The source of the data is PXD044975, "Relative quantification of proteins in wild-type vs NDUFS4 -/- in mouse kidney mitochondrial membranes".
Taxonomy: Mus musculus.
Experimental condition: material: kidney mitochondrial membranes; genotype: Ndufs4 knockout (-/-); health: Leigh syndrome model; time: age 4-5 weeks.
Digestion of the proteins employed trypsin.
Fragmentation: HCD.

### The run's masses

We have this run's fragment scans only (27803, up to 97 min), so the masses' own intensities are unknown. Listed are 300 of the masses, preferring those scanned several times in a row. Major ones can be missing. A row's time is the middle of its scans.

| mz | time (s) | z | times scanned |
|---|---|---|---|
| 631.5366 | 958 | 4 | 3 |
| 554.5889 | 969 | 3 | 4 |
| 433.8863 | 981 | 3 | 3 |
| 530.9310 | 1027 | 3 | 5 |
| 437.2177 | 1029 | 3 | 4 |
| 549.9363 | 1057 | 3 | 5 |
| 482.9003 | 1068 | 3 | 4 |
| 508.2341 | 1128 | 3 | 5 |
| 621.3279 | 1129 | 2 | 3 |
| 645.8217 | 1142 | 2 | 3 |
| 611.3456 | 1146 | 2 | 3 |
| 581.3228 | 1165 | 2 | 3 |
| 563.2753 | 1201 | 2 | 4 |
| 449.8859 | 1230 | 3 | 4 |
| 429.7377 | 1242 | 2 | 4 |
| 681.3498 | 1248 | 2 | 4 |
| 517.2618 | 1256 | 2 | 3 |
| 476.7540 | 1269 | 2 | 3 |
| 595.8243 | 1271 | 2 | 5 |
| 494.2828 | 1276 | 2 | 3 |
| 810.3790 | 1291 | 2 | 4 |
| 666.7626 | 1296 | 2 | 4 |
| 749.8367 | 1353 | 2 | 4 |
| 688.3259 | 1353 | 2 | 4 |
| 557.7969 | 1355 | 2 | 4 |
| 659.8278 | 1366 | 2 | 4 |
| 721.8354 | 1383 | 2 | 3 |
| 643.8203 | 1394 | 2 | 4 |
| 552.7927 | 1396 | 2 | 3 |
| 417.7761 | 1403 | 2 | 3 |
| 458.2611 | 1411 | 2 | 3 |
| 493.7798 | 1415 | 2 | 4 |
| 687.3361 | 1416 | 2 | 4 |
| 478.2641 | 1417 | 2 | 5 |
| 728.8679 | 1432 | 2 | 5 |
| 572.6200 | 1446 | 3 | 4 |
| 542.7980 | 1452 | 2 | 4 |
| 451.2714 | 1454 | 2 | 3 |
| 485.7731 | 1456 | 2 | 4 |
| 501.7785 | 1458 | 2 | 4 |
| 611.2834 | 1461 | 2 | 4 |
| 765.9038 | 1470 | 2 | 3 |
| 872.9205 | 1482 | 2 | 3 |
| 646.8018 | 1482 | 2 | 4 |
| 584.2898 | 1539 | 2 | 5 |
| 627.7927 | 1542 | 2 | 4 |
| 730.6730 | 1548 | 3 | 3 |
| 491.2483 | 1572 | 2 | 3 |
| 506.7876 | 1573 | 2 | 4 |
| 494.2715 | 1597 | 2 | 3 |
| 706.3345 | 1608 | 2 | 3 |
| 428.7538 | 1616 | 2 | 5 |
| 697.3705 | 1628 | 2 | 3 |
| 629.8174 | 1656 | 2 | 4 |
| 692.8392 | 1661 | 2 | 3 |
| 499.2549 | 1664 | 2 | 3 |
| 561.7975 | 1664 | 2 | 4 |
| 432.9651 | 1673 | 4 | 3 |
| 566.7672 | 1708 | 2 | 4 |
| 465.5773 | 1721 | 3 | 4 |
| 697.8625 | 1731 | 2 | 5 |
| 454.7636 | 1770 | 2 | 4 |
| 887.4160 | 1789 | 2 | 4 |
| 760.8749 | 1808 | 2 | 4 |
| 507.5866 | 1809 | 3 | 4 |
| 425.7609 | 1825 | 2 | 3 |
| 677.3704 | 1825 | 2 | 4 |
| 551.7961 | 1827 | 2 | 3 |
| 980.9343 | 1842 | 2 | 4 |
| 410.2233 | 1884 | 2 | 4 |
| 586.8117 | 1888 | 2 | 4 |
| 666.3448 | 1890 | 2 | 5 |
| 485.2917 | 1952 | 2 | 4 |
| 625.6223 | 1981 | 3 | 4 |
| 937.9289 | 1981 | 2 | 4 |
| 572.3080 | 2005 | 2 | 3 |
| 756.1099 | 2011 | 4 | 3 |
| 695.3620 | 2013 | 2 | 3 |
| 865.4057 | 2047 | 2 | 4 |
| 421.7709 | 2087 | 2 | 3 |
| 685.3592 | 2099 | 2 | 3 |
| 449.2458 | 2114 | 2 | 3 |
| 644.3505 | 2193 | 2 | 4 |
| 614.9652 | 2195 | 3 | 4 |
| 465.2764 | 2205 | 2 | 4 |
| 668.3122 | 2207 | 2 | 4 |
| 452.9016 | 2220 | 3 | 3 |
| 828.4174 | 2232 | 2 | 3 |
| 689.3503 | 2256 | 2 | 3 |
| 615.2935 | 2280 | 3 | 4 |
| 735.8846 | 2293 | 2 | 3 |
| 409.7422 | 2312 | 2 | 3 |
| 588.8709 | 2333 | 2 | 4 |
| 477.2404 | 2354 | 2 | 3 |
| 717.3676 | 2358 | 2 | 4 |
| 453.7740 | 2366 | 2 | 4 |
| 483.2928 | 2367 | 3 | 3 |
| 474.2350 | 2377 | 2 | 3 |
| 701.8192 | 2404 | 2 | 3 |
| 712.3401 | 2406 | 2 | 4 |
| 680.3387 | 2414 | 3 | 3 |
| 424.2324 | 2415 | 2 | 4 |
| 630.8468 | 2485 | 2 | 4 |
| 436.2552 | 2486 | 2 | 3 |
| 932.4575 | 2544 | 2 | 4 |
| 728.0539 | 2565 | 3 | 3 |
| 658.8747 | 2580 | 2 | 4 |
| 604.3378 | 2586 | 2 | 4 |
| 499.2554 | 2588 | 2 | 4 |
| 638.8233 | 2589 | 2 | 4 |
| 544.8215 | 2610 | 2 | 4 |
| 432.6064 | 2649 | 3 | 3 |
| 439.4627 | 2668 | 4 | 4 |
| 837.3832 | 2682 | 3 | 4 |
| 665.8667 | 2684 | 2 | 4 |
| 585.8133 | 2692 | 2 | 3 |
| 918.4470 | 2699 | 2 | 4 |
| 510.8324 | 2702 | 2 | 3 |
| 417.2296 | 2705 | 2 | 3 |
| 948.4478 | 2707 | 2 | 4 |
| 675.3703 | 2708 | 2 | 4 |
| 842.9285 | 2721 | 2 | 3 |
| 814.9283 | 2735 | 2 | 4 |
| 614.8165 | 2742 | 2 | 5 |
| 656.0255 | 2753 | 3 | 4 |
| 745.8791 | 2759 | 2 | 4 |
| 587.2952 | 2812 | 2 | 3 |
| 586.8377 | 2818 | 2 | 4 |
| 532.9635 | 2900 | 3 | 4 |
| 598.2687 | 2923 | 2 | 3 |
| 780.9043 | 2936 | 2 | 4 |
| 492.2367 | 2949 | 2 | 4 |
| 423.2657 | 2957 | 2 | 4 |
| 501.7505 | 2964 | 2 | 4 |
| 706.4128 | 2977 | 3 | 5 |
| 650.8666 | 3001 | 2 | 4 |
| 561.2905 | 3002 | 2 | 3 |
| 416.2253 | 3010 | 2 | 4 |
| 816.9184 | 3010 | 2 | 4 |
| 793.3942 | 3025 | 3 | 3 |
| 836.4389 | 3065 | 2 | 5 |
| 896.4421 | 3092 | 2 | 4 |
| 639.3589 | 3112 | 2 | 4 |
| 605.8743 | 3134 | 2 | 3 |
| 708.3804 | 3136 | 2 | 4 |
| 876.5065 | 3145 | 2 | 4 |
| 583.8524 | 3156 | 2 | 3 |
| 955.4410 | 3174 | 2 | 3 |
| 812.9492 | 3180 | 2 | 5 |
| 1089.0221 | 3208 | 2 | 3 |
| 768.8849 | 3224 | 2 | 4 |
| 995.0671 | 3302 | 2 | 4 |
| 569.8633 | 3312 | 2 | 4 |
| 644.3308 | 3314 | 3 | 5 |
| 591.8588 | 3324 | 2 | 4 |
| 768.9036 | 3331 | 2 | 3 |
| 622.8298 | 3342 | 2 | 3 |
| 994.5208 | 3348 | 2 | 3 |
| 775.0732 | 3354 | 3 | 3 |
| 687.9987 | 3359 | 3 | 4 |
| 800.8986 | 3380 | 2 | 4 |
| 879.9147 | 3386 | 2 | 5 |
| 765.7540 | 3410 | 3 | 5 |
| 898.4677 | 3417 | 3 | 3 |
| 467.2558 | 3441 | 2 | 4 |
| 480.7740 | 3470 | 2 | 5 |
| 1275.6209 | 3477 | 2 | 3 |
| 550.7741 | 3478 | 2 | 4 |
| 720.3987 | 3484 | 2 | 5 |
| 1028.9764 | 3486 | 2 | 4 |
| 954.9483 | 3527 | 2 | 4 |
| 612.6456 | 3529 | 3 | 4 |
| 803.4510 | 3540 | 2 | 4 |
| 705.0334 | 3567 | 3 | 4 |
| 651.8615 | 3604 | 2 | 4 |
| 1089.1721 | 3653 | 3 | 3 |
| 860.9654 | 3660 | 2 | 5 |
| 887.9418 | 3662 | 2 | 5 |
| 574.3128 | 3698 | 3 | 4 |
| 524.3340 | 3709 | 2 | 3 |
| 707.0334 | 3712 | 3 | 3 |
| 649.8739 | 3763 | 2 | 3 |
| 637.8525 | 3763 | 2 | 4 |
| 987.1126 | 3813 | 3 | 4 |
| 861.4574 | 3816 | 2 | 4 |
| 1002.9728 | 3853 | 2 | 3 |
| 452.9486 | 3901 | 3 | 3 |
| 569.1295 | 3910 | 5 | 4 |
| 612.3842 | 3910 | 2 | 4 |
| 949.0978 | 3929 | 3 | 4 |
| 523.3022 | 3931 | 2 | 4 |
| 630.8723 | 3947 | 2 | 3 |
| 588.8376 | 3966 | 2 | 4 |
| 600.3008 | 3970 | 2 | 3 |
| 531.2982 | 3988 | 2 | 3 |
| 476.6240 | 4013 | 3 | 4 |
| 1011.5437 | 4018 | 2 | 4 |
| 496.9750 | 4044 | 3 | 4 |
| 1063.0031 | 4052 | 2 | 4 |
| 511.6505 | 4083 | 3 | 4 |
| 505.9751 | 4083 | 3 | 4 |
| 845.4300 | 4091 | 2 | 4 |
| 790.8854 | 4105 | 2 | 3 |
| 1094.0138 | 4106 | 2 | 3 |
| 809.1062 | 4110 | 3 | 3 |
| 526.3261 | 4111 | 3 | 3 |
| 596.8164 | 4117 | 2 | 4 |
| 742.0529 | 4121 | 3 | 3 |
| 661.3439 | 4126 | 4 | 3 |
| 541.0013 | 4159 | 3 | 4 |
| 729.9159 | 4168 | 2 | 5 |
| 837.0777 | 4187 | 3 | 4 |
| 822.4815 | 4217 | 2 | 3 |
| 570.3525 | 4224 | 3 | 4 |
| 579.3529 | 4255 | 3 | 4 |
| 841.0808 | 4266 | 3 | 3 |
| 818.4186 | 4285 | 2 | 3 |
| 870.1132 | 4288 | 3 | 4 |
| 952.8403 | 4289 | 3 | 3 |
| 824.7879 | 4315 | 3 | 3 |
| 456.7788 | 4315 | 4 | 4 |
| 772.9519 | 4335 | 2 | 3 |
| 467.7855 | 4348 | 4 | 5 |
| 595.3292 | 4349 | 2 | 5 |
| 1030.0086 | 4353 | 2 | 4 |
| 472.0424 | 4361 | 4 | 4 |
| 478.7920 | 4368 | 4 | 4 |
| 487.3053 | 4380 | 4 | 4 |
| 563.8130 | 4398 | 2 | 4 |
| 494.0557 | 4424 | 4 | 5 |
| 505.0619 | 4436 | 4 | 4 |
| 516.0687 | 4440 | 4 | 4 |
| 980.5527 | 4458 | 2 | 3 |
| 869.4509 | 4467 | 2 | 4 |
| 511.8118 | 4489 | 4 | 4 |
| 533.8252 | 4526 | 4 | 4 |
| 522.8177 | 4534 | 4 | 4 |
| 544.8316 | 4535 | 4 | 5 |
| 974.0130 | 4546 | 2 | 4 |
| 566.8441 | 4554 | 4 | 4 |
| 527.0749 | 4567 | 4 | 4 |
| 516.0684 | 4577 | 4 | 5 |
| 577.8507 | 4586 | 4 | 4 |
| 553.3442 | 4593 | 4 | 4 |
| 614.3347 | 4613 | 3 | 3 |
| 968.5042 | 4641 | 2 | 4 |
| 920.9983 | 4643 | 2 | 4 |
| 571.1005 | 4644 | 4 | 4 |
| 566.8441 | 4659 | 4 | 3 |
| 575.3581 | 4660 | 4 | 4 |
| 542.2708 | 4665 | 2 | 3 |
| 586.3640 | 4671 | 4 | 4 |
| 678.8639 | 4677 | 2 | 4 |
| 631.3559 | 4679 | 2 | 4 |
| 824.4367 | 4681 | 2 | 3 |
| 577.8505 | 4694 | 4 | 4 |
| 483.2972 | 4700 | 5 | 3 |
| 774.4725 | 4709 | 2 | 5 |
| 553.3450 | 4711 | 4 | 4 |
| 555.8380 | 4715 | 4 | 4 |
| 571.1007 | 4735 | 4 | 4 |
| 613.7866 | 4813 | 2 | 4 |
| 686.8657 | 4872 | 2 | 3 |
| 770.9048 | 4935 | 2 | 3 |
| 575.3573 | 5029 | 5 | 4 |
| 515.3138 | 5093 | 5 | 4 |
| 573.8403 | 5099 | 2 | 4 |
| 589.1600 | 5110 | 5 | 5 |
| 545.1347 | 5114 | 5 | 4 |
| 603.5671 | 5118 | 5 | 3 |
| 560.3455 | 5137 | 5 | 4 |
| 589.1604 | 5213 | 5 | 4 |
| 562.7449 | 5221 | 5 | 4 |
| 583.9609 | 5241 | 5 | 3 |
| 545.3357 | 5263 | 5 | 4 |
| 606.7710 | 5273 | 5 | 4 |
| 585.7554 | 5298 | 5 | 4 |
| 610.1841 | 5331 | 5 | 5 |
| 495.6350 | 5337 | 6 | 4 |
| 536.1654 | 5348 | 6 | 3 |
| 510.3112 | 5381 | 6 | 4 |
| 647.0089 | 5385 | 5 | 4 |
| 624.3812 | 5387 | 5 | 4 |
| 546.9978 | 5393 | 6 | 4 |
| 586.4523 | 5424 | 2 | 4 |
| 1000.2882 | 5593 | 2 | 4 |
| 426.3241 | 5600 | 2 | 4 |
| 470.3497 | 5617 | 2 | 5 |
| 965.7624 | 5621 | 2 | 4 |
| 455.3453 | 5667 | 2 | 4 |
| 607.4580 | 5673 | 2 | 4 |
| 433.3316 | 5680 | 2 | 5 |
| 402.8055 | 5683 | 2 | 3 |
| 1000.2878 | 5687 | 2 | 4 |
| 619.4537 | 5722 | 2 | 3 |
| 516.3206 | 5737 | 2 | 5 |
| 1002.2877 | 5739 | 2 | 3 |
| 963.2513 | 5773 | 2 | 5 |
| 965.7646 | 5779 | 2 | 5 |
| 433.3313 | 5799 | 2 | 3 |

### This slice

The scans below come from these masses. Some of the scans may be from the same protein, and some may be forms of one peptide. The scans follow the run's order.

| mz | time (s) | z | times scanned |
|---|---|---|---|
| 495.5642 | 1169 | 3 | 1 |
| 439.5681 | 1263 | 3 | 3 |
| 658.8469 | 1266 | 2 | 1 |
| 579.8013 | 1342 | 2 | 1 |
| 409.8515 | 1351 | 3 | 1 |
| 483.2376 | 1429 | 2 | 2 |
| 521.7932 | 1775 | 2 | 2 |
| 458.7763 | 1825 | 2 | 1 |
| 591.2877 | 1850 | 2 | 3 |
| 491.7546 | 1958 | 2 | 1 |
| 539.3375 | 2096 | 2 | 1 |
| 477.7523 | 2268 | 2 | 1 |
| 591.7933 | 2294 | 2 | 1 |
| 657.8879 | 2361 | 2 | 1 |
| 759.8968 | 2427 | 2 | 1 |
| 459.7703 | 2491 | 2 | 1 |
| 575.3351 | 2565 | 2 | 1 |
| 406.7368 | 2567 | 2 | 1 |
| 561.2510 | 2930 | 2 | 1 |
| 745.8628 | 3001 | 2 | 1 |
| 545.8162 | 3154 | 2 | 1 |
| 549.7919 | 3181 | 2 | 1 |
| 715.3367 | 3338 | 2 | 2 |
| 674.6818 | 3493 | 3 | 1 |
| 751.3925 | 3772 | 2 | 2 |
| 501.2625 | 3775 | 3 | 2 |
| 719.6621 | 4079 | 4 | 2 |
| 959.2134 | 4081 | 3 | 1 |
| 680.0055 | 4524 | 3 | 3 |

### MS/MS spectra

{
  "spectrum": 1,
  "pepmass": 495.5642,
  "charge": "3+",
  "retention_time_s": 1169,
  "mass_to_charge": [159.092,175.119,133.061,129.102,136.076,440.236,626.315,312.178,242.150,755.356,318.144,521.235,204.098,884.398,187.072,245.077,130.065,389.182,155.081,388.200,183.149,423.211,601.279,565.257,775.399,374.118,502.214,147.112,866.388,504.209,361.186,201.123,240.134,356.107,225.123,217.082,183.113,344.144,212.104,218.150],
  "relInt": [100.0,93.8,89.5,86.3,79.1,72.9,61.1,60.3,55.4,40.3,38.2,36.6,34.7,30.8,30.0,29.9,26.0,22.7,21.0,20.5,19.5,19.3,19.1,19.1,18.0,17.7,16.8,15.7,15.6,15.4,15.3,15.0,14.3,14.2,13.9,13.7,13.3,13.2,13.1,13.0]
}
Possible peptides:
* KEDEVEEWQHR 99%
From: Ezrin (Ezr, P26040)
Ion assignments:
175.12 → y1
312.18 → y2
440.24 → y3
626.32 → y4
755.36 → y5
884.40 → y6
502.21 → b4
601.28 → b5
423.21 → y3-17
866.39 → y6-18
240.13 → b2-18
217.08 → ED-28 internal
245.08 → ED internal
344.14 → DEV internal
356.11 → EDE-18 internal
374.12 → EDE internal
159.09 → imm W

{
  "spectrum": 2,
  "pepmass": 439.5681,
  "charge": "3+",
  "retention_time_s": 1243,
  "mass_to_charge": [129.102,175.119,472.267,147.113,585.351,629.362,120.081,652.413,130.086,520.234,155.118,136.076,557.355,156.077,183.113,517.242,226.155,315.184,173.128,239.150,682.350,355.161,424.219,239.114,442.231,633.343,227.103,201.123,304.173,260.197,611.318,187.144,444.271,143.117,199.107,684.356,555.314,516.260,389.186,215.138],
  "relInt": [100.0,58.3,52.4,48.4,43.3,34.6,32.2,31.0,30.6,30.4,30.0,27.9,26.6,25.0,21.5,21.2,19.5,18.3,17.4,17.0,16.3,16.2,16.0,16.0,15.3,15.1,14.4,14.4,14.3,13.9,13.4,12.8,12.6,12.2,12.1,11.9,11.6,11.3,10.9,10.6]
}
Possible peptides:
* KPDTIEVQQMK 99%
From: Ezrin (Ezr, P26040) (or a close relative)
Ion assignments:
147.11 → y1
633.34 → y5
226.16 → b2
442.23 → b4
555.31 → b5
684.36 → b6
129.10 → y1-18
130.09 → y1-17
389.19 → y3-17
516.26 → y4-18
517.24 → y4-17
424.22 → b4-18

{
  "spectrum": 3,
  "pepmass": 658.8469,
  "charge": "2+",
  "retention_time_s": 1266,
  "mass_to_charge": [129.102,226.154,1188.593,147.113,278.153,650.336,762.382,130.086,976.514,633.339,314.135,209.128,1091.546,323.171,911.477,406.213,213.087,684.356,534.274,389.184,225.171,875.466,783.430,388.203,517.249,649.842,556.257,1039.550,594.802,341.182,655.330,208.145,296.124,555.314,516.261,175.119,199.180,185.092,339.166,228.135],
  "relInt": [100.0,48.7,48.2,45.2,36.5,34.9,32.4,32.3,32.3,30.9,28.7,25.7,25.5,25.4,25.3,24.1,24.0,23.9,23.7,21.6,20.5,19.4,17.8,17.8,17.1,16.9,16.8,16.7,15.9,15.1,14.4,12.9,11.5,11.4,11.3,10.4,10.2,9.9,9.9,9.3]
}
Same neutral mass as scan 2, at another charge and at about the same time. Recurring here: scan 2's b2, b5, b6, y1 and y5.
Possible peptides:
* KPDTIEVQQMK 99%
From: Ezrin (Ezr, P26040) (or a close relative)
Ion assignments:
147.11 → y1
278.15 → y2
406.21 → y3
534.27 → y4
633.34 → y5
762.38 → y6
875.47 → y7
976.51 → y8
1091.55 → y9
1188.59 → y10
594.80 → y10^2+
226.15 → b2
341.18 → b3
555.31 → b5
684.36 → b6
783.43 → b7
911.48 → b8
1039.55 → b9
129.10 → y1-18
130.09 → y1-17
388.20 → y3-18
389.18 → y3-17
516.26 → y4-18
517.25 → y4-17
208.15 → b2-18
209.13 → b2-17
323.17 → b3-18
649.84 → prec-18^2+
650.34 → prec-17^2+
185.09 → PD-28 internal
213.09 → PD internal
228.14 → VQ internal
296.12 → PDT-18 internal
314.14 → PDT internal
655.33 → PDTIEV internal

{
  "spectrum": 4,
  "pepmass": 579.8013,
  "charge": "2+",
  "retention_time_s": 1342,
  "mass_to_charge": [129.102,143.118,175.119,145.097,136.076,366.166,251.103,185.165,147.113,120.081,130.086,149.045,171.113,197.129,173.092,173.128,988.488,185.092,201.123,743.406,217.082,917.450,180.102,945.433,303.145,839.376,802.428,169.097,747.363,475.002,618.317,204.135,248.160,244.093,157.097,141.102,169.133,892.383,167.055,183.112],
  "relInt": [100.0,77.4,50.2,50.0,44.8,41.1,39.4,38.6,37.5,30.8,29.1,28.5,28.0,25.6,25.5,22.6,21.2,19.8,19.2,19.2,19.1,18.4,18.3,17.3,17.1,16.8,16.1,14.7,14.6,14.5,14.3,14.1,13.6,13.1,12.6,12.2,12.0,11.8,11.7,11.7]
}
Possible peptides:
* GLADMARPAEK 75%
From: Mitochondrial pyruvate carrier 2 (Mpc2, Q9D023), if the peptide is right
Ion assignments:
147.11 → y1
802.43 → y7
917.45 → y8
988.49 → y9
171.11 → b2
129.10 → y1-18
130.09 → y1-17
143.12 → a2

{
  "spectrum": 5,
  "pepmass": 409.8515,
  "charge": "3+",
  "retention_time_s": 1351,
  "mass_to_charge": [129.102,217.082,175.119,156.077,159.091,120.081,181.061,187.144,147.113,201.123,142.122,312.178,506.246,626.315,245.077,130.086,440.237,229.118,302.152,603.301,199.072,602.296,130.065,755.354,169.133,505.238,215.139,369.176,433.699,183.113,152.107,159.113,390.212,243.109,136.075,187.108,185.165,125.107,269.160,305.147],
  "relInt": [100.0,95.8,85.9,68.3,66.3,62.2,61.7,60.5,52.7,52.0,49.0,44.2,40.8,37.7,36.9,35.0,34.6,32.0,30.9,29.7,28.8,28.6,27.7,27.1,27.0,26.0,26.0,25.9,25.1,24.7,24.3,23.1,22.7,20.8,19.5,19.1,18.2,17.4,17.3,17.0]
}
Compared with scan 1, this peptide measures about 257.14 Da lighter. Shared peaks include scan 1's y1, y2, y3, y4 and y5. Moved by the same mass: scan 1's b4 to 245.08 (b2 here).
Possible peptides:
* DEVEEWQHR 99%
From: Ezrin (Ezr, P26040)
Ion assignments:
175.12 → y1
312.18 → y2
440.24 → y3
626.32 → y4
755.35 → y5
245.08 → b2
305.15 → y4-17^2+
369.18 → y5-18^2+
433.70 → y6-18^2+
217.08 → a2
159.09 → imm W

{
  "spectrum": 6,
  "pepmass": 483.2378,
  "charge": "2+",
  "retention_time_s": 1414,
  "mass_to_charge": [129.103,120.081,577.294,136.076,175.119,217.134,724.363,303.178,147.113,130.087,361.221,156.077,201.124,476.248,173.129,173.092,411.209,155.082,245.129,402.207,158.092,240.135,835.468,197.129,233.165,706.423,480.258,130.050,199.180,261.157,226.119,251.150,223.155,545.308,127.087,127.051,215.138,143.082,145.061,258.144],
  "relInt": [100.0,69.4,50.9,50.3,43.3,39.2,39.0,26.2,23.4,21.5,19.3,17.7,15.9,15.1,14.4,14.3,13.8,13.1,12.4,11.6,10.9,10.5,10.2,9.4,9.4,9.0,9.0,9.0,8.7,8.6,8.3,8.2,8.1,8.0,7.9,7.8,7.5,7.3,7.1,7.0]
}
Possible peptides:
* SGPFTDSVR 99%
From: Glycerol-3-phosphate dehydrogenase, mitochondrial (Gpd2, Q64521)
Ion assignments:
175.12 → y1
361.22 → y3
476.25 → y4
577.29 → y5
724.36 → y6
411.21 → y7^2+
145.06 → b2
158.09 → y1-17
402.21 → y7-18^2+
127.05 → b2-18
120.08 → imm F

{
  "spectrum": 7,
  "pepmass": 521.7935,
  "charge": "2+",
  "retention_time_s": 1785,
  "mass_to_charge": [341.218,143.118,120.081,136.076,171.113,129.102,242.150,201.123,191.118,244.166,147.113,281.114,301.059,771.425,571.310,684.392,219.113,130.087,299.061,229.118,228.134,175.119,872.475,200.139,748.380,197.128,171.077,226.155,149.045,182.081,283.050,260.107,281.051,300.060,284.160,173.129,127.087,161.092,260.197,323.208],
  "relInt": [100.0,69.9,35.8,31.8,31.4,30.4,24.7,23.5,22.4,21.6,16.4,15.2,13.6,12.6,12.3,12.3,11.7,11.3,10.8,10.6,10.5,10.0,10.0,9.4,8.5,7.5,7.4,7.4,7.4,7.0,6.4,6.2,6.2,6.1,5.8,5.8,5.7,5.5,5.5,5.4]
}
Possible peptides:
* GLTSLTEPPK 99%
From: NADH dehydrogenase [ubiquinone] flavoprotein 2, mitochondrial (Ndufv2, Q9D6J6)
Ion assignments:
147.11 → y1
244.17 → y2
341.22 → y3
571.31 → y5
684.39 → y6
771.43 → y7
872.48 → y8
171.11 → b2
129.10 → y1-18
130.09 → y1-17
226.16 → y2-18
323.21 → y3-18
143.12 → a2
173.13 → SL-28 internal
201.12 → SL internal

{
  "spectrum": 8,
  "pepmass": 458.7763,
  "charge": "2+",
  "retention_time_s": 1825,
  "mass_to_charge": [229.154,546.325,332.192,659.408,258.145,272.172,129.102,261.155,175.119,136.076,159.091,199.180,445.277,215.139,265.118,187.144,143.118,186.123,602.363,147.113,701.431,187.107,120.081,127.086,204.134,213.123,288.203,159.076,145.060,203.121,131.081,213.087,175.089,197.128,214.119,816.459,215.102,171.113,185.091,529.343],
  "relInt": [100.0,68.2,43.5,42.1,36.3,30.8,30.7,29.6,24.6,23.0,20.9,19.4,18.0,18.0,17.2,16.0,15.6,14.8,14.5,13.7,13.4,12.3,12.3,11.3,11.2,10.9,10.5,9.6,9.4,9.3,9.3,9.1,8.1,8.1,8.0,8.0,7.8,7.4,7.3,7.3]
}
Possible peptides:
* SGLITIAGGK 99%
From: Glycerol-3-phosphate dehydrogenase, mitochondrial (Gpd2, Q64521)
Ion assignments:
147.11 → y1
204.13 → y2
261.16 → y3
332.19 → y4
445.28 → y5
546.33 → y6
659.41 → y7
145.06 → b2
258.15 → b3
129.10 → y1-18
186.12 → y2-18
187.11 → y2-17

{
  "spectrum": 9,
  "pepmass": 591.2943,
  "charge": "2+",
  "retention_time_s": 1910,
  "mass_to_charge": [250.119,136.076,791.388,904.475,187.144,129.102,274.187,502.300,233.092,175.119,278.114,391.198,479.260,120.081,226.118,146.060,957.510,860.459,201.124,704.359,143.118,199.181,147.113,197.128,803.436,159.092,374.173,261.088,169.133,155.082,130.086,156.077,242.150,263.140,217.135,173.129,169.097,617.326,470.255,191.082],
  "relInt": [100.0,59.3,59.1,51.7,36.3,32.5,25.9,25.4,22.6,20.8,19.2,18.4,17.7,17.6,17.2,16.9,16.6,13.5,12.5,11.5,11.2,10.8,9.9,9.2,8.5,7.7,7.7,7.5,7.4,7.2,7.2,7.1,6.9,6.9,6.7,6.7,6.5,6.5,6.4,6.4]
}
Possible peptides:
* NYLSSDVEVR 99%
From: Glycerol-3-phosphate dehydrogenase, mitochondrial (Gpd2, Q64521)
Ion assignments:
175.12 → y1
274.19 → y2
502.30 → y4
617.33 → y5
704.36 → y6
791.39 → y7
904.48 → y8
278.11 → b2
391.20 → b3
261.09 → b2-17
374.17 → b3-17
250.12 → a2
173.13 → LS-28 internal
201.12 → LS internal
136.08 → imm Y

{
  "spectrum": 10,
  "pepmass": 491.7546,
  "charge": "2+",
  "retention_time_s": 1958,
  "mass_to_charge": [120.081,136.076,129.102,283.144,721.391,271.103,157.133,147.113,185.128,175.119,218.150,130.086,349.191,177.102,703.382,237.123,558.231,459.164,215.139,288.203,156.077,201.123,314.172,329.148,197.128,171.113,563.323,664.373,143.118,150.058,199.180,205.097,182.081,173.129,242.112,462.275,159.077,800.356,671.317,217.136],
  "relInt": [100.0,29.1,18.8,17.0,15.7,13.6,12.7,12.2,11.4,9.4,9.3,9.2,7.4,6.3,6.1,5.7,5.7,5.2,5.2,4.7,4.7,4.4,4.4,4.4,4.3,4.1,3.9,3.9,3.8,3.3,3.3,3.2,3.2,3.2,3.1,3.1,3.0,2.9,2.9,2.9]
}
Possible peptides:
* GGFGTTLMAK 99%
From: 3-hydroxyisobutyrate dehydrogenase, mitochondrial (Hibadh, Q99L13)
Ion assignments:
147.11 → y1
218.15 → y2
349.19 → y3
462.28 → y4
563.32 → y5
664.37 → y6
721.39 → y7
129.10 → y1-18
130.09 → y1-17
201.12 → y2-17
703.38 → y7-18
159.08 → GT internal
177.10 → GF-28 internal
197.13 → TL-18 internal
205.10 → GF internal
215.14 → TL internal
120.08 → imm F

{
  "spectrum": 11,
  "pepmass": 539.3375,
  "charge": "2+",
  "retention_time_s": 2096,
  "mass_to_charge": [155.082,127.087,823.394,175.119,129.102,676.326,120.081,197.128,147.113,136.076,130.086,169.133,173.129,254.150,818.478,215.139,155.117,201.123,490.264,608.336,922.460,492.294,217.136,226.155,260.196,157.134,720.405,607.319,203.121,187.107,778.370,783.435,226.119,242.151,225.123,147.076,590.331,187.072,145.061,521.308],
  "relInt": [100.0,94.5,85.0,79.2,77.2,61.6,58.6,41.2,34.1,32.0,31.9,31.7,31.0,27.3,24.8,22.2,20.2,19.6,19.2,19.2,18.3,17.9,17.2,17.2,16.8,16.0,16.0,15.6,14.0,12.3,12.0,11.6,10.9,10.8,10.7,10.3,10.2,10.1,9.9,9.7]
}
Possible peptides:
* PPVQVSPLIK 60%
* PVPQVSPLIK 10%
These differ by one swap of neighbours.
From: ATP synthase F(0) complex subunit e, mitochondrial (Atp5me, Q06185), if the peptide is right
Ion assignments, taking the likeliest candidate:
147.11 → y1
260.20 → y2
521.31 → b5
608.34 → b6
818.48 → b8
129.10 → y1-18
130.09 → y1-17
590.33 → b6-18

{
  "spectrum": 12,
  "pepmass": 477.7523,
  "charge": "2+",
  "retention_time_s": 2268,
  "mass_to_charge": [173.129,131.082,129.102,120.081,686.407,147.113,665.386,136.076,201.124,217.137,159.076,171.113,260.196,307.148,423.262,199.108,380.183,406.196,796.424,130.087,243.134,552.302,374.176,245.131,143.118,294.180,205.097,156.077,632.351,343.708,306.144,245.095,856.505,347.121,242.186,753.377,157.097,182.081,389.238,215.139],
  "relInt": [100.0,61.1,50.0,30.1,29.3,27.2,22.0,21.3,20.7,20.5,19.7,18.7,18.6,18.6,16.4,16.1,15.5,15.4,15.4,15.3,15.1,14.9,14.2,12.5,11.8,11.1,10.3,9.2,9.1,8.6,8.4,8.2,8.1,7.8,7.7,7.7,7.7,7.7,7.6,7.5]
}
Possible peptides:
* SAMLEYLK 99%
From: Ezrin (Ezr, P26040)
Ion assignments:
147.11 → y1
260.20 → y2
423.26 → y3
552.30 → y4
665.39 → y5
796.42 → y6
159.08 → b2
129.10 → y1-18
130.09 → y1-17
242.19 → y2-18
131.08 → a2
374.18 → MLE internal
406.20 → LEY internal
136.08 → imm Y

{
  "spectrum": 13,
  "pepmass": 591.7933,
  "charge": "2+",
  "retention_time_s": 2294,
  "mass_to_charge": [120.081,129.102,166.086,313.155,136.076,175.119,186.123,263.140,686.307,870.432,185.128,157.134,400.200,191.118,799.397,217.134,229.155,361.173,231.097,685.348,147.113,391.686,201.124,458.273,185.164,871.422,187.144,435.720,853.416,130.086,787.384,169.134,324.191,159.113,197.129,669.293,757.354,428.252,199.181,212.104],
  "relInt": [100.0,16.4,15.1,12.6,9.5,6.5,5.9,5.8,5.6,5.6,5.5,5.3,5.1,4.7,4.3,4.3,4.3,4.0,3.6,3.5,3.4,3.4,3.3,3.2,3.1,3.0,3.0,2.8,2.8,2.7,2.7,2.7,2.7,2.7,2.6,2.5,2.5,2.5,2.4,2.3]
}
Possible peptides:
* IAKDEGANAFF 99%
From: ADP/ATP translocase 1 (Slc25a4, P48962)
Ion assignments:
166.09 → y1
313.16 → y2
185.13 → b2
428.25 → b4
685.35 → b7
799.40 → b8
400.20 → b8^2+
870.43 → b9
435.72 → b9^2+
391.69 → b8-17^2+
157.13 → a2
120.08 → imm F

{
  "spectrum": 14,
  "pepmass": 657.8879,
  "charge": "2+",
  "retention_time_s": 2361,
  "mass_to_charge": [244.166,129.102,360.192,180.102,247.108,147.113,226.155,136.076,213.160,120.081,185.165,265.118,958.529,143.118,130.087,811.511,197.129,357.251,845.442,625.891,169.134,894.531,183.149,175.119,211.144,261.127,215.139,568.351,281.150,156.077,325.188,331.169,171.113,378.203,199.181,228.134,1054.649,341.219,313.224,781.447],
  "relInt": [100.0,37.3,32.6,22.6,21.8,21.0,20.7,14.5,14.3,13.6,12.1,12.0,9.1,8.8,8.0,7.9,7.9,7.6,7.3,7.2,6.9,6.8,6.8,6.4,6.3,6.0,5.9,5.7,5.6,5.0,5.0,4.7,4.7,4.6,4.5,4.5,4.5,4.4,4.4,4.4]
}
Possible peptides:
* LM[+15.9949]DKVELLLPK 99%
From: Mitochondrial pyruvate carrier 2 (Mpc2, Q9D023)
Ion assignments:
147.11 → y1
244.17 → y2
357.25 → y3
1054.65 → y9
261.13 → b2
845.44 → b7
958.53 → b8
129.10 → y1-18
130.09 → y1-17
226.16 → y2-18
197.13 → b2-64
781.45 → b7-64
894.53 → b8-64
625.89 → prec-64^2+

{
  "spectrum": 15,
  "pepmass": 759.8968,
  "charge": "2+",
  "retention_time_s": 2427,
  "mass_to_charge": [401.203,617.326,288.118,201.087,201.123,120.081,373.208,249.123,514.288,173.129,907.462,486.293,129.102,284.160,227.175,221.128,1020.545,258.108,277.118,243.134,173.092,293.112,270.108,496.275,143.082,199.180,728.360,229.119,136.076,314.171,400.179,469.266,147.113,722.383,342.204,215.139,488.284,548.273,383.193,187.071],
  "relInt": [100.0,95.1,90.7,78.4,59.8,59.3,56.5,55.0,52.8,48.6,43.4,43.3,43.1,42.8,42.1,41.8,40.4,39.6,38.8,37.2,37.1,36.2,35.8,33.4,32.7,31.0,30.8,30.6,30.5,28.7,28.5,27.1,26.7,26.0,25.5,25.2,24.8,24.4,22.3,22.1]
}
Possible peptides:
* AELEFAIQPNTTGK 55%
From: Ezrin (Ezr, P26040) (or a close relative), if the peptide is right
Ion assignments:
147.11 → y1
617.33 → y6
201.09 → b2
314.17 → b3
129.10 → y1-18
728.36 → y7-17
173.09 → a2
120.08 → imm F

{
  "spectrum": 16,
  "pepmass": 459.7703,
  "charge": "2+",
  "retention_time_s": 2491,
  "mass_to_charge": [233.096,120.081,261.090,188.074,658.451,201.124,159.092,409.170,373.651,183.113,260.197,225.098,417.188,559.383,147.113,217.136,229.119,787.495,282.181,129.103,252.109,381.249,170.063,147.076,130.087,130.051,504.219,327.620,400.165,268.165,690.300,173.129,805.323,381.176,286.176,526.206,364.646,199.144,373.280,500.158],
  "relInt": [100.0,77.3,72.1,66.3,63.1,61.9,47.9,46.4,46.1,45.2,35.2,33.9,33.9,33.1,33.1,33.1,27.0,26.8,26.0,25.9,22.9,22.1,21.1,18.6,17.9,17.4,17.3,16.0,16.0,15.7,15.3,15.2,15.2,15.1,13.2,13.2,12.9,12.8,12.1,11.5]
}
Possible peptides:
* MEVVSLLK 99%
From: Glycerol-3-phosphate dehydrogenase, mitochondrial (Gpd2, Q64521)
Ion assignments:
147.11 → y1
260.20 → y2
373.28 → y3
559.38 → y5
658.45 → y6
787.50 → y7
261.09 → b2
129.10 → y1-18
130.09 → y1-17
233.10 → a2
268.17 → VVS-18 internal
286.18 → VVS internal

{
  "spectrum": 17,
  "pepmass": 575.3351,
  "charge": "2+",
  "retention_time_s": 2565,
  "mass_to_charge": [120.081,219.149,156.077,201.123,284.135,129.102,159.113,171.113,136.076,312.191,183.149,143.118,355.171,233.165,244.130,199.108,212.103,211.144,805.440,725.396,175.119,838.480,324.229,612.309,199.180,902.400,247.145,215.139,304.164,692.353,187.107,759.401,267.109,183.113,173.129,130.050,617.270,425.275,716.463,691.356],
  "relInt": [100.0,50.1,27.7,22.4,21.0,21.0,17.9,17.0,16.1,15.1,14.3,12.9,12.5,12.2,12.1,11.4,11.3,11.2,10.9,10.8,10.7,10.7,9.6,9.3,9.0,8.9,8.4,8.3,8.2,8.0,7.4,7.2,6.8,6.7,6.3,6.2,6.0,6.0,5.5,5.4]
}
Possible peptides:
* TPILLGSLAHQ 99%
From: 3-hydroxyisobutyrate dehydrogenase, mitochondrial (Hibadh, Q99L13)
Ion assignments:
284.14 → y2
355.17 → y3
612.31 → y6
725.40 → y7
838.48 → y8
199.11 → b2
312.19 → b3
425.28 → b4
130.05 → y1-17
267.11 → y2-17
171.11 → a2
324.23 → PIL internal

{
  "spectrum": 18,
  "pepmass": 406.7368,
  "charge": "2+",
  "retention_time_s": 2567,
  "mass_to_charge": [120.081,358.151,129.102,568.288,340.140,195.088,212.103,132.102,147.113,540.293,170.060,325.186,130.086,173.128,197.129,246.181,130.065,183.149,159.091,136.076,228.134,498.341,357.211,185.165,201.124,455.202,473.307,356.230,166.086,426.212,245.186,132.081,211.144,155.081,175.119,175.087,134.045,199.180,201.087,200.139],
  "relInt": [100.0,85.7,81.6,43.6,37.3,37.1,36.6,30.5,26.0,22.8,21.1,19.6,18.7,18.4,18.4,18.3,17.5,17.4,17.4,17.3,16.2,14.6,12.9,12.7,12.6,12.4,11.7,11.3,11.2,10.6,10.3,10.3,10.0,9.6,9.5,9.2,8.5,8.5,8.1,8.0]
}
Possible peptides:
* HGYPLIL 95%
From: 3-hydroxyisobutyrate dehydrogenase, mitochondrial (Hibadh, Q99L13)
Ion assignments:
132.10 → y1
245.19 → y2
195.09 → b2
358.15 → b3
455.20 → b4
568.29 → b5
340.14 → b3-18
540.29 → a5
136.08 → imm Y

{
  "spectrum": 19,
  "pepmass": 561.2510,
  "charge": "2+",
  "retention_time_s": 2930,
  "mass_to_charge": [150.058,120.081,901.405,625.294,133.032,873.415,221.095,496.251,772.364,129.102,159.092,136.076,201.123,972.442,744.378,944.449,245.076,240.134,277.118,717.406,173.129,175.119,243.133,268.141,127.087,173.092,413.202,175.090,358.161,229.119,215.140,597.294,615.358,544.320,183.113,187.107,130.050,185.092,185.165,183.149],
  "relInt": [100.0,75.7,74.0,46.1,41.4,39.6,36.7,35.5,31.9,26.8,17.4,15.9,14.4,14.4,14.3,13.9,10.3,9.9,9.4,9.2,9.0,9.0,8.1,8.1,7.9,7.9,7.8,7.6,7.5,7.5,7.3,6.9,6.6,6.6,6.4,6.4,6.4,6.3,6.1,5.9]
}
Possible peptides:
* [-17.0265]-QRIDEFEAM 99%
From: Ezrin (Ezr, P26040) (or a close relative)
Ion assignments:
150.06 → y1
221.10 → y2
268.14 → b2
496.25 → b4
625.29 → b5
772.36 → b6
901.41 → b7
972.44 → b8
873.42 → a7
944.45 → a8
201.12 → ID-28 internal
229.12 → ID internal
245.08 → DE internal
277.12 → EF internal
358.16 → IDE internal
120.08 → imm F

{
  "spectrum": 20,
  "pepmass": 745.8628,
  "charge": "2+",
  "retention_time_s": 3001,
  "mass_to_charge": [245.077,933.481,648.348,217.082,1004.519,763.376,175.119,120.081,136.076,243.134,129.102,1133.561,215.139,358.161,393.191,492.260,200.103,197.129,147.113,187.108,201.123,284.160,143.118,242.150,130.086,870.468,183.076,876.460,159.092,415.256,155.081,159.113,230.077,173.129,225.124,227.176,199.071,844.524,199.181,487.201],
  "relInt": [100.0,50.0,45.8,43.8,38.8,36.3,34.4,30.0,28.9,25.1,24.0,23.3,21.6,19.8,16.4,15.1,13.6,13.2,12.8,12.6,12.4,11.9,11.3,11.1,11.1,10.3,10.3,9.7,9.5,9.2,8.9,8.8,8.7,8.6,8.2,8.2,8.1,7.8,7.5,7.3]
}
Possible peptides:
* DEIEAGIDGVVSMR 99%
From: Oxaloacetate tautomerase FAHD1, mitochondrial (Fahd1, Q8R0F8)
Ion assignments:
175.12 → y1
393.19 → y3
492.26 → y4
648.35 → y6
763.38 → y7
876.46 → y8
933.48 → y9
1004.52 → y10
1133.56 → y11
245.08 → b2
358.16 → b3
487.20 → b4
217.08 → a2
159.11 → VS-28 internal
187.11 → VS internal
215.14 → EI-28 internal
225.12 → EI-18 internal
242.15 → AGI internal
243.13 → EI internal

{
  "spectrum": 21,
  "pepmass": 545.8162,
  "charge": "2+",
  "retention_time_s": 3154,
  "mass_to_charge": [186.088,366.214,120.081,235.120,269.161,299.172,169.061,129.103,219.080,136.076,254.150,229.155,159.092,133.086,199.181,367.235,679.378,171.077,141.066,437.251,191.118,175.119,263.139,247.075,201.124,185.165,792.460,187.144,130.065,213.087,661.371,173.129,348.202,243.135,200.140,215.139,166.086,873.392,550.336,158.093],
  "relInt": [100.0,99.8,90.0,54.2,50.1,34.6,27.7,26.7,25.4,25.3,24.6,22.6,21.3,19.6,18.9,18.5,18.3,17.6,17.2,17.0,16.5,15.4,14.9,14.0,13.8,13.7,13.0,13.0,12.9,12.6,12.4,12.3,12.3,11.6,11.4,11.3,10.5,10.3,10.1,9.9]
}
Possible peptides:
* ANLLEIAPHL 99%
From: Glycerol-3-phosphate dehydrogenase, mitochondrial (Gpd2, Q64521)
Ion assignments:
269.16 → y2
366.21 → y3
437.25 → y4
550.34 → y5
679.38 → y6
792.46 → y7
186.09 → b2
299.17 → b3
348.20 → y3-18
661.37 → y6-18
169.06 → b2-17
158.09 → a2
215.14 → LE-28 internal
235.12 → PH internal
243.14 → LE internal

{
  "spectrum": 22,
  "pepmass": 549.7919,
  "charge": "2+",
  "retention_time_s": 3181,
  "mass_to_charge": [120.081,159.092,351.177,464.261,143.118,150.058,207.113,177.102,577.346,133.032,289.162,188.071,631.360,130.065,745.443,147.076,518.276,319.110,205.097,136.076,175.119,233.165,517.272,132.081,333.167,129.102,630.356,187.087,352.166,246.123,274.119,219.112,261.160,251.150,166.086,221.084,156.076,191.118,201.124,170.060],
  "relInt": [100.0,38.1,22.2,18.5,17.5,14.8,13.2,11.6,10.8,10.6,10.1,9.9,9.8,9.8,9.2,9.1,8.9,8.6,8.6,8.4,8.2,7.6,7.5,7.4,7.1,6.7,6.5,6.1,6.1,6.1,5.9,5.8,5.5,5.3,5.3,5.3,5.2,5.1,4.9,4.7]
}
Possible peptides:
* NVHIIVSWM 98%
From: ADP/ATP translocase 1 (Slc25a4, P48962)
Ion assignments:
150.06 → y1
351.18 → b3
464.26 → b4
577.35 → b5
333.17 → b3-18
745.44 → b7-18
159.09 → imm W

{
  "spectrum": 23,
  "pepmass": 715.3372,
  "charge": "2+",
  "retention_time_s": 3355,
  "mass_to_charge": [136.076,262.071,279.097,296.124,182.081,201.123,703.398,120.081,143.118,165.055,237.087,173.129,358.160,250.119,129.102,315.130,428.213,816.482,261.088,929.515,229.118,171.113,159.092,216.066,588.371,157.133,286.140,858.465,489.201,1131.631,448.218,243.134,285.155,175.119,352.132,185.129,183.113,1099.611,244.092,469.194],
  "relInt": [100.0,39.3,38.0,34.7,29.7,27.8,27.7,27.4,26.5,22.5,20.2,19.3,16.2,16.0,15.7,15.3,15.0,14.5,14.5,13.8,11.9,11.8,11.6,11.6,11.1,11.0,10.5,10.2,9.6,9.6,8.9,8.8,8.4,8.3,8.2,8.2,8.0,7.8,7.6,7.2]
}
Possible peptides:
* IAQDLEMYGINY 85%
From: Ezrin (Ezr, P26040)
Ion assignments:
182.08 → y1
296.12 → y2
185.13 → b2
428.21 → b4
279.10 → y2-17
448.22 → y4-18
157.13 → a2
285.16 → GIN internal
315.13 → AQD internal
352.13 → MYG internal
358.16 → DLE internal
489.20 → DLEM internal
136.08 → imm Y

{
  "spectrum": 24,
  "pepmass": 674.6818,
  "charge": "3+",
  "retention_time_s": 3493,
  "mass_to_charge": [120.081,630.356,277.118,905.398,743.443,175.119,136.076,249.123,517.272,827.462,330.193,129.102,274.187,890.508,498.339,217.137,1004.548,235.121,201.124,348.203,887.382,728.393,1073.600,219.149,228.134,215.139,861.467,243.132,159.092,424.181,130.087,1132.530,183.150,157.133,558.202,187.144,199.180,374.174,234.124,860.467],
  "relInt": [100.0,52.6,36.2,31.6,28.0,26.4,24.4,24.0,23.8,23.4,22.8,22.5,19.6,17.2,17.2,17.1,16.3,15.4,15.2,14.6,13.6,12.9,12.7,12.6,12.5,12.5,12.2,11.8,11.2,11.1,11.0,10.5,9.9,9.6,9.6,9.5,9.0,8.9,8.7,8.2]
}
Possible peptides:
* HPIPSEEDINFILNEVR 99%
From: Glycerol-3-phosphate dehydrogenase, mitochondrial (Gpd2, Q64521)
Ion assignments:
175.12 → y1
274.19 → y2
517.27 → y4
630.36 → y5
743.44 → y6
890.51 → y7
1004.55 → y8
235.12 → b2
348.20 → b3
905.40 → b8
1132.53 → b10
330.19 → b3-18
887.38 → b8-18
228.13 → IN internal
558.20 → PSEED internal
120.08 → imm F

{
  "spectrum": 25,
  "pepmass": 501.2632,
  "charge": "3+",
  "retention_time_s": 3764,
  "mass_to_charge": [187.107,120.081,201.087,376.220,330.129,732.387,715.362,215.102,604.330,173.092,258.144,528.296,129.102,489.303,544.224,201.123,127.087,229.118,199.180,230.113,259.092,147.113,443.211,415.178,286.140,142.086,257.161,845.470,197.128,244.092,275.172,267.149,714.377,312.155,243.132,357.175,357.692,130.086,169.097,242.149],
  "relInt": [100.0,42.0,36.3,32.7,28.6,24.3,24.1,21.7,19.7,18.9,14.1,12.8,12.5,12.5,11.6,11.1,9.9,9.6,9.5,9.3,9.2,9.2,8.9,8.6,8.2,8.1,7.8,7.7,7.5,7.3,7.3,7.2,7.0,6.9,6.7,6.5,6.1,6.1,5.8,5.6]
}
Possible peptides:
* DVAEELIQDITQK 99%
From: Ezrin (Ezr, P26040)
Ion assignments:
147.11 → y1
275.17 → y2
376.22 → y3
489.30 → y4
604.33 → y5
732.39 → y6
845.47 → y7
215.10 → b2
286.14 → b3
415.18 → b4
544.22 → b5
129.10 → y1-18
130.09 → y1-17
257.16 → y2-18
714.38 → y6-18
715.36 → y6-17
357.69 → y6-18^2+
187.11 → a2
258.14 → a3
173.09 → AE-28 internal
201.09 → AE internal
201.12 → DI-28 internal
229.12 → DI internal
230.11 → TQ internal
242.15 → IQ internal
243.13 → EL internal
244.09 → QD internal
259.09 → EE internal
330.13 → AEE internal
357.18 → IQD internal
443.21 → AEEL internal

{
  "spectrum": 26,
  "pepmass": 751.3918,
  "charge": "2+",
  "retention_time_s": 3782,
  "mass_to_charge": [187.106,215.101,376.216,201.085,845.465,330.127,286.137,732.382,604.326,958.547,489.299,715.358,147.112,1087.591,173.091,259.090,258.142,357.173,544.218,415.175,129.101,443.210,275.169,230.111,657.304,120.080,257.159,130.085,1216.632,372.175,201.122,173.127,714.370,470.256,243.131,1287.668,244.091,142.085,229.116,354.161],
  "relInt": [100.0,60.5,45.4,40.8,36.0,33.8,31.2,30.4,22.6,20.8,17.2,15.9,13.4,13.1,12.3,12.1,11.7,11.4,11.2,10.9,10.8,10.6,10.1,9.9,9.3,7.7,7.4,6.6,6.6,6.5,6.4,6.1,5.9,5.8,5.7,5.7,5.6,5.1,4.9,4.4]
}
Same neutral mass as scan 25, at another charge and at about the same time. Shared peaks include scan 25's b5, y1, y2, y3, y4, y5, y6 and y7.
Possible peptides:
* DVAEELIQDITQK 99%
From: Ezrin (Ezr, P26040)
Ion assignments:
147.11 → y1
275.17 → y2
376.22 → y3
489.30 → y4
604.33 → y5
732.38 → y6
845.47 → y7
958.55 → y8
1087.59 → y9
1216.63 → y10
1287.67 → y11
215.10 → b2
286.14 → b3
415.18 → b4
544.22 → b5
657.30 → b6
129.10 → y1-18
130.09 → y1-17
257.16 → y2-18
714.37 → y6-18
715.36 → y6-17
187.11 → a2
258.14 → a3
173.09 → AE-28 internal
201.09 → AE internal
201.12 → DI-28 internal
229.12 → DI internal
230.11 → TQ internal
243.13 → EL internal
244.09 → QD internal
259.09 → EE internal
330.13 → AEE internal
354.16 → EEL-18 internal
357.17 → IQD internal
372.18 → EEL internal
443.21 → AEEL internal
470.26 → LIQD internal

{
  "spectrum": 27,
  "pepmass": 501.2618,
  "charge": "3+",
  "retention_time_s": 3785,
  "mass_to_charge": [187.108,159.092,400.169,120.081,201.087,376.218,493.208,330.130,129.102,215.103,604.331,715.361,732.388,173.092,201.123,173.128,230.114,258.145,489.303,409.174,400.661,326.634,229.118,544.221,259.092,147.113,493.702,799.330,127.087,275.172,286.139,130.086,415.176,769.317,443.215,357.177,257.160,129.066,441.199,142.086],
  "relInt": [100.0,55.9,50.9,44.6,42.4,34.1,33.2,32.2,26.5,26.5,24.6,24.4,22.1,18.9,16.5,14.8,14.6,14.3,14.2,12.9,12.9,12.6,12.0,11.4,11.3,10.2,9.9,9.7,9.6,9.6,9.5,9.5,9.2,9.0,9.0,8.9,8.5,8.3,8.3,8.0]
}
Same precursor as scan 25 and at about the same time. Shared peaks include scan 25's b4, b5, y1, y2, y3, y4, y5 and y6.
Possible peptides:
* DVAEELIQDITQK 99%
From: Ezrin (Ezr, P26040)
Ion assignments:
147.11 → y1
275.17 → y2
376.22 → y3
489.30 → y4
604.33 → y5
732.39 → y6
215.10 → b2
286.14 → b3
415.18 → b4
544.22 → b5
129.10 → y1-18
130.09 → y1-17
257.16 → y2-18
715.36 → y6-17
187.11 → a2
258.15 → a3
330.13 → AEE internal
357.18 → IQD internal
443.22 → AEEL internal

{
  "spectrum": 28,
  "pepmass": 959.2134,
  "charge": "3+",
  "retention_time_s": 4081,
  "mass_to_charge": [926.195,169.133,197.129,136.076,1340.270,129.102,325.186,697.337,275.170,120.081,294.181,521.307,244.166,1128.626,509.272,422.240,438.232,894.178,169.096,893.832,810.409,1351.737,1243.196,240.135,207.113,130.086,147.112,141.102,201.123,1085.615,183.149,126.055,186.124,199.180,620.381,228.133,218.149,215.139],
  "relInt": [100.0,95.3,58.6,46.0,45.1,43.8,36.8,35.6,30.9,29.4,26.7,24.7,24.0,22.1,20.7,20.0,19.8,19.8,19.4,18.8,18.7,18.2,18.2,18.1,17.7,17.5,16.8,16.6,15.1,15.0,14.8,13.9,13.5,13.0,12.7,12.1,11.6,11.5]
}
Possible peptides:
* VPPVQVSPLIKFGRYSALIIGMAYGAK 90%
From: ATP synthase F(0) complex subunit e, mitochondrial (Atp5me, Q06185)
Ion assignments:
147.11 → y1
218.15 → y2
275.17 → y3
438.23 → y4
509.27 → y5
697.34 → y7
810.41 → y8
1128.63 → y21^2+
1340.27 → y25^2+
926.20 → y26^3+
197.13 → b2
294.18 → b3
521.31 → b5
620.38 → b6
129.10 → y1-18
130.09 → y1-17
201.12 → y2-17
169.13 → a2
228.13 → VQ internal
325.19 → PVQ internal
422.24 → PPVQ internal
120.08 → imm F
136.08 → imm Y

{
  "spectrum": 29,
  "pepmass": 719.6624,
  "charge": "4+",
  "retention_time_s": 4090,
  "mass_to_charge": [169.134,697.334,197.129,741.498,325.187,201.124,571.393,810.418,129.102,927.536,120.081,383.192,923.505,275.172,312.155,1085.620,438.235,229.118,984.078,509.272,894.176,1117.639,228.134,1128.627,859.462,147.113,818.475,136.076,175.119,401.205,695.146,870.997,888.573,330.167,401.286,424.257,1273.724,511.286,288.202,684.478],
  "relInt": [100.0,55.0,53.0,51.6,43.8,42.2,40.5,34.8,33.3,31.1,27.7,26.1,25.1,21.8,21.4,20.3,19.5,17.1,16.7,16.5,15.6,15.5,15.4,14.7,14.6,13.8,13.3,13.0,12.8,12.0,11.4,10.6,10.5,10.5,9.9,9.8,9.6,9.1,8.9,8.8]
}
Same neutral mass as scan 28, in a different charge state and at about the same time. The peaks in common include scan 28's b2, y1, y3, y4, y5, y7, y8 and y21^2+.
Possible peptides:
* VPPVQVSPLIKFGRYSALIIGMAYGAK 90%
From: ATP synthase F(0) complex subunit e, mitochondrial (Atp5me, Q06185)
Ion assignments:
147.11 → y1
275.17 → y3
438.24 → y4
509.27 → y5
697.33 → y7
810.42 → y8
923.51 → y9
859.46 → y16^2+
1128.63 → y21^2+
197.13 → b2
129.10 → y1-18
201.12 → y2-17
169.13 → a2
228.13 → VQ internal
325.19 → PVQ internal
424.26 → PVQV internal
511.29 → PVQVS internal
120.08 → imm F
136.08 → imm Y
Likely co-fragmented peptide: DLTAVSNNAGVDNFGLGLLLR (3+), giving y1 175.12, b2 229.12, y2 288.20, b3 330.17, b4 401.21, y3 401.29, y5 571.39, y6 684.48, y7 741.50, y8 888.57, y10 1117.64, y12 1273.72

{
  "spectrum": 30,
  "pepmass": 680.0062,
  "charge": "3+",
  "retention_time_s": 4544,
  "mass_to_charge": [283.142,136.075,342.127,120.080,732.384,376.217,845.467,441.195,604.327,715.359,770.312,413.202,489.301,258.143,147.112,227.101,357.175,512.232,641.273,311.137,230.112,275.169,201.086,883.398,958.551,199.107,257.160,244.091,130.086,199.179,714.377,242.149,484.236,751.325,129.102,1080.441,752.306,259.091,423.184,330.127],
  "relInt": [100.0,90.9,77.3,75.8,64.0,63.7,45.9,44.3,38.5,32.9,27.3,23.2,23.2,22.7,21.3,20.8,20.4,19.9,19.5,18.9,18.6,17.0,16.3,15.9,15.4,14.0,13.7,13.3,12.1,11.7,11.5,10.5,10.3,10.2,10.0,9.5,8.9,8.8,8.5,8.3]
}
Relative to scan 26, this peptide measures about 536.23 Da heavier. Shared peaks include that scan's y1, y2, y3, y4, y5, y6, y7 and y8. Moved by the same mass: that scan's b2 to 751.33 (b6 here), b5 to 1080.44 (b9 here).
Possible peptides:
* FYPEDVAEELIQDITQK 99%
From: Ezrin (Ezr, P26040)
Ion assignments:
147.11 → y1
275.17 → y2
376.22 → y3
489.30 → y4
604.33 → y5
732.38 → y6
845.47 → y7
958.55 → y8
311.14 → b2
751.33 → b6
1080.44 → b9
129.10 → y1-18
130.09 → y1-17
257.16 → y2-18
258.14 → y2-17
714.38 → y6-18
715.36 → y6-17
283.14 → a2
199.11 → PE-28 internal
201.09 → AE internal
227.10 → PE internal
230.11 → TQ internal
242.15 → IQ internal
244.09 → QD internal
259.09 → EE internal
330.13 → AEE internal
342.13 → PED internal
357.18 → IQD internal
441.20 → PEDV internal
512.23 → PEDVA internal
641.27 → PEDVAE internal
120.08 → imm F
136.08 → imm Y

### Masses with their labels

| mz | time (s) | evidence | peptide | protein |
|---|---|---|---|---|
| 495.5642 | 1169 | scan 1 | KEDEVEEWQHR | Ezr |
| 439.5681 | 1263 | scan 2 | KPDTIEVQQMK | Ezr (or a close relative) |
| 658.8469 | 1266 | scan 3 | KPDTIEVQQMK | Ezr (or a close relative) |
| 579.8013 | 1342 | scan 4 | GLADMARPAEK (uncertain) | Mpc2, if the peptide is right |
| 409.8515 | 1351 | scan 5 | DEVEEWQHR | Ezr |
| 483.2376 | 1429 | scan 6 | SGPFTDSVR | Gpd2 |
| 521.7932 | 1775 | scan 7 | GLTSLTEPPK | Ndufv2 |
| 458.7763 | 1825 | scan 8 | SGLITIAGGK | Gpd2 |
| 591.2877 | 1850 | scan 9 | NYLSSDVEVR | Gpd2 |
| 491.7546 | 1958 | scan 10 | GGFGTTLMAK | Hibadh |
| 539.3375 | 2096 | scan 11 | PPVQVSPLIK (uncertain) | Atp5me, if the peptide is right |
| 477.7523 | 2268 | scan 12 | SAMLEYLK | Ezr |
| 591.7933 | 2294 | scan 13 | IAKDEGANAFF | Slc25a4 |
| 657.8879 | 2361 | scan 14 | LM[+15.9949]DKVELLLPK | Mpc2 |
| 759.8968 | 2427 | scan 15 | AELEFAIQPNTTGK (uncertain) | Ezr (or a close relative), if the peptide is right |
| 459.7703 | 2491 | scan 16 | MEVVSLLK | Gpd2 |
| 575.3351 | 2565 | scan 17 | TPILLGSLAHQ | Hibadh |
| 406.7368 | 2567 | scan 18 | HGYPLIL | Hibadh |
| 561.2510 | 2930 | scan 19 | [-17.0265]-QRIDEFEAM | Ezr (or a close relative) |
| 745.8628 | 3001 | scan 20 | DEIEAGIDGVVSMR | Fahd1 |
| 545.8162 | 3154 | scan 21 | ANLLEIAPHL | Gpd2 |
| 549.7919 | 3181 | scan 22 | NVHIIVSWM | Slc25a4 |
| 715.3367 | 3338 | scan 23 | IAQDLEMYGINY | Ezr |
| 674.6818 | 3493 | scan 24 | HPIPSEEDINFILNEVR | Gpd2 |
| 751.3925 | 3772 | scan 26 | DVAEELIQDITQK | Ezr |
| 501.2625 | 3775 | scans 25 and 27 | DVAEELIQDITQK | Ezr |
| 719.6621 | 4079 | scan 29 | VPPVQVSPLIKFGRYSALIIGMAYGAK | Atp5me |
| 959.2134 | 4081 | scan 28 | VPPVQVSPLIKFGRYSALIIGMAYGAK | Atp5me |
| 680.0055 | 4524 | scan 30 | FYPEDVAEELIQDITQK | Ezr |

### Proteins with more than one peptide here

- Scans 1, 2, 3, 5, 12, 19, 23, 25, 26, 27 and 30: 8 peptides of Ezrin (Ezr, P26040). These scans cover residues 84-100, 186-205, 296-306, 438-448 and 578-586 of its 586 residues. 2 of the peptides could also come from a close relative. Scan 15 may belong here too.
- Scans 6, 8, 9, 16, 21 and 24: 6 peptides of Glycerol-3-phosphate dehydrogenase, mitochondrial (Gpd2, Q64521). These scans cover residues 145-154, 247-254, 290-298, 364-390 and 427-436 of its 727 residues.
- Scans 10, 17 and 18: 3 peptides of 3-hydroxyisobutyrate dehydrogenase, mitochondrial (Hibadh, Q99L13). These scans cover residues 60-66, 274-283 and 297-307 of its 335 residues.
- Scans 13 and 22: 2 peptides of ADP/ATP translocase 1 (Slc25a4, P48962). These scans cover residues 207-215 and 261-271 of its 298 residues.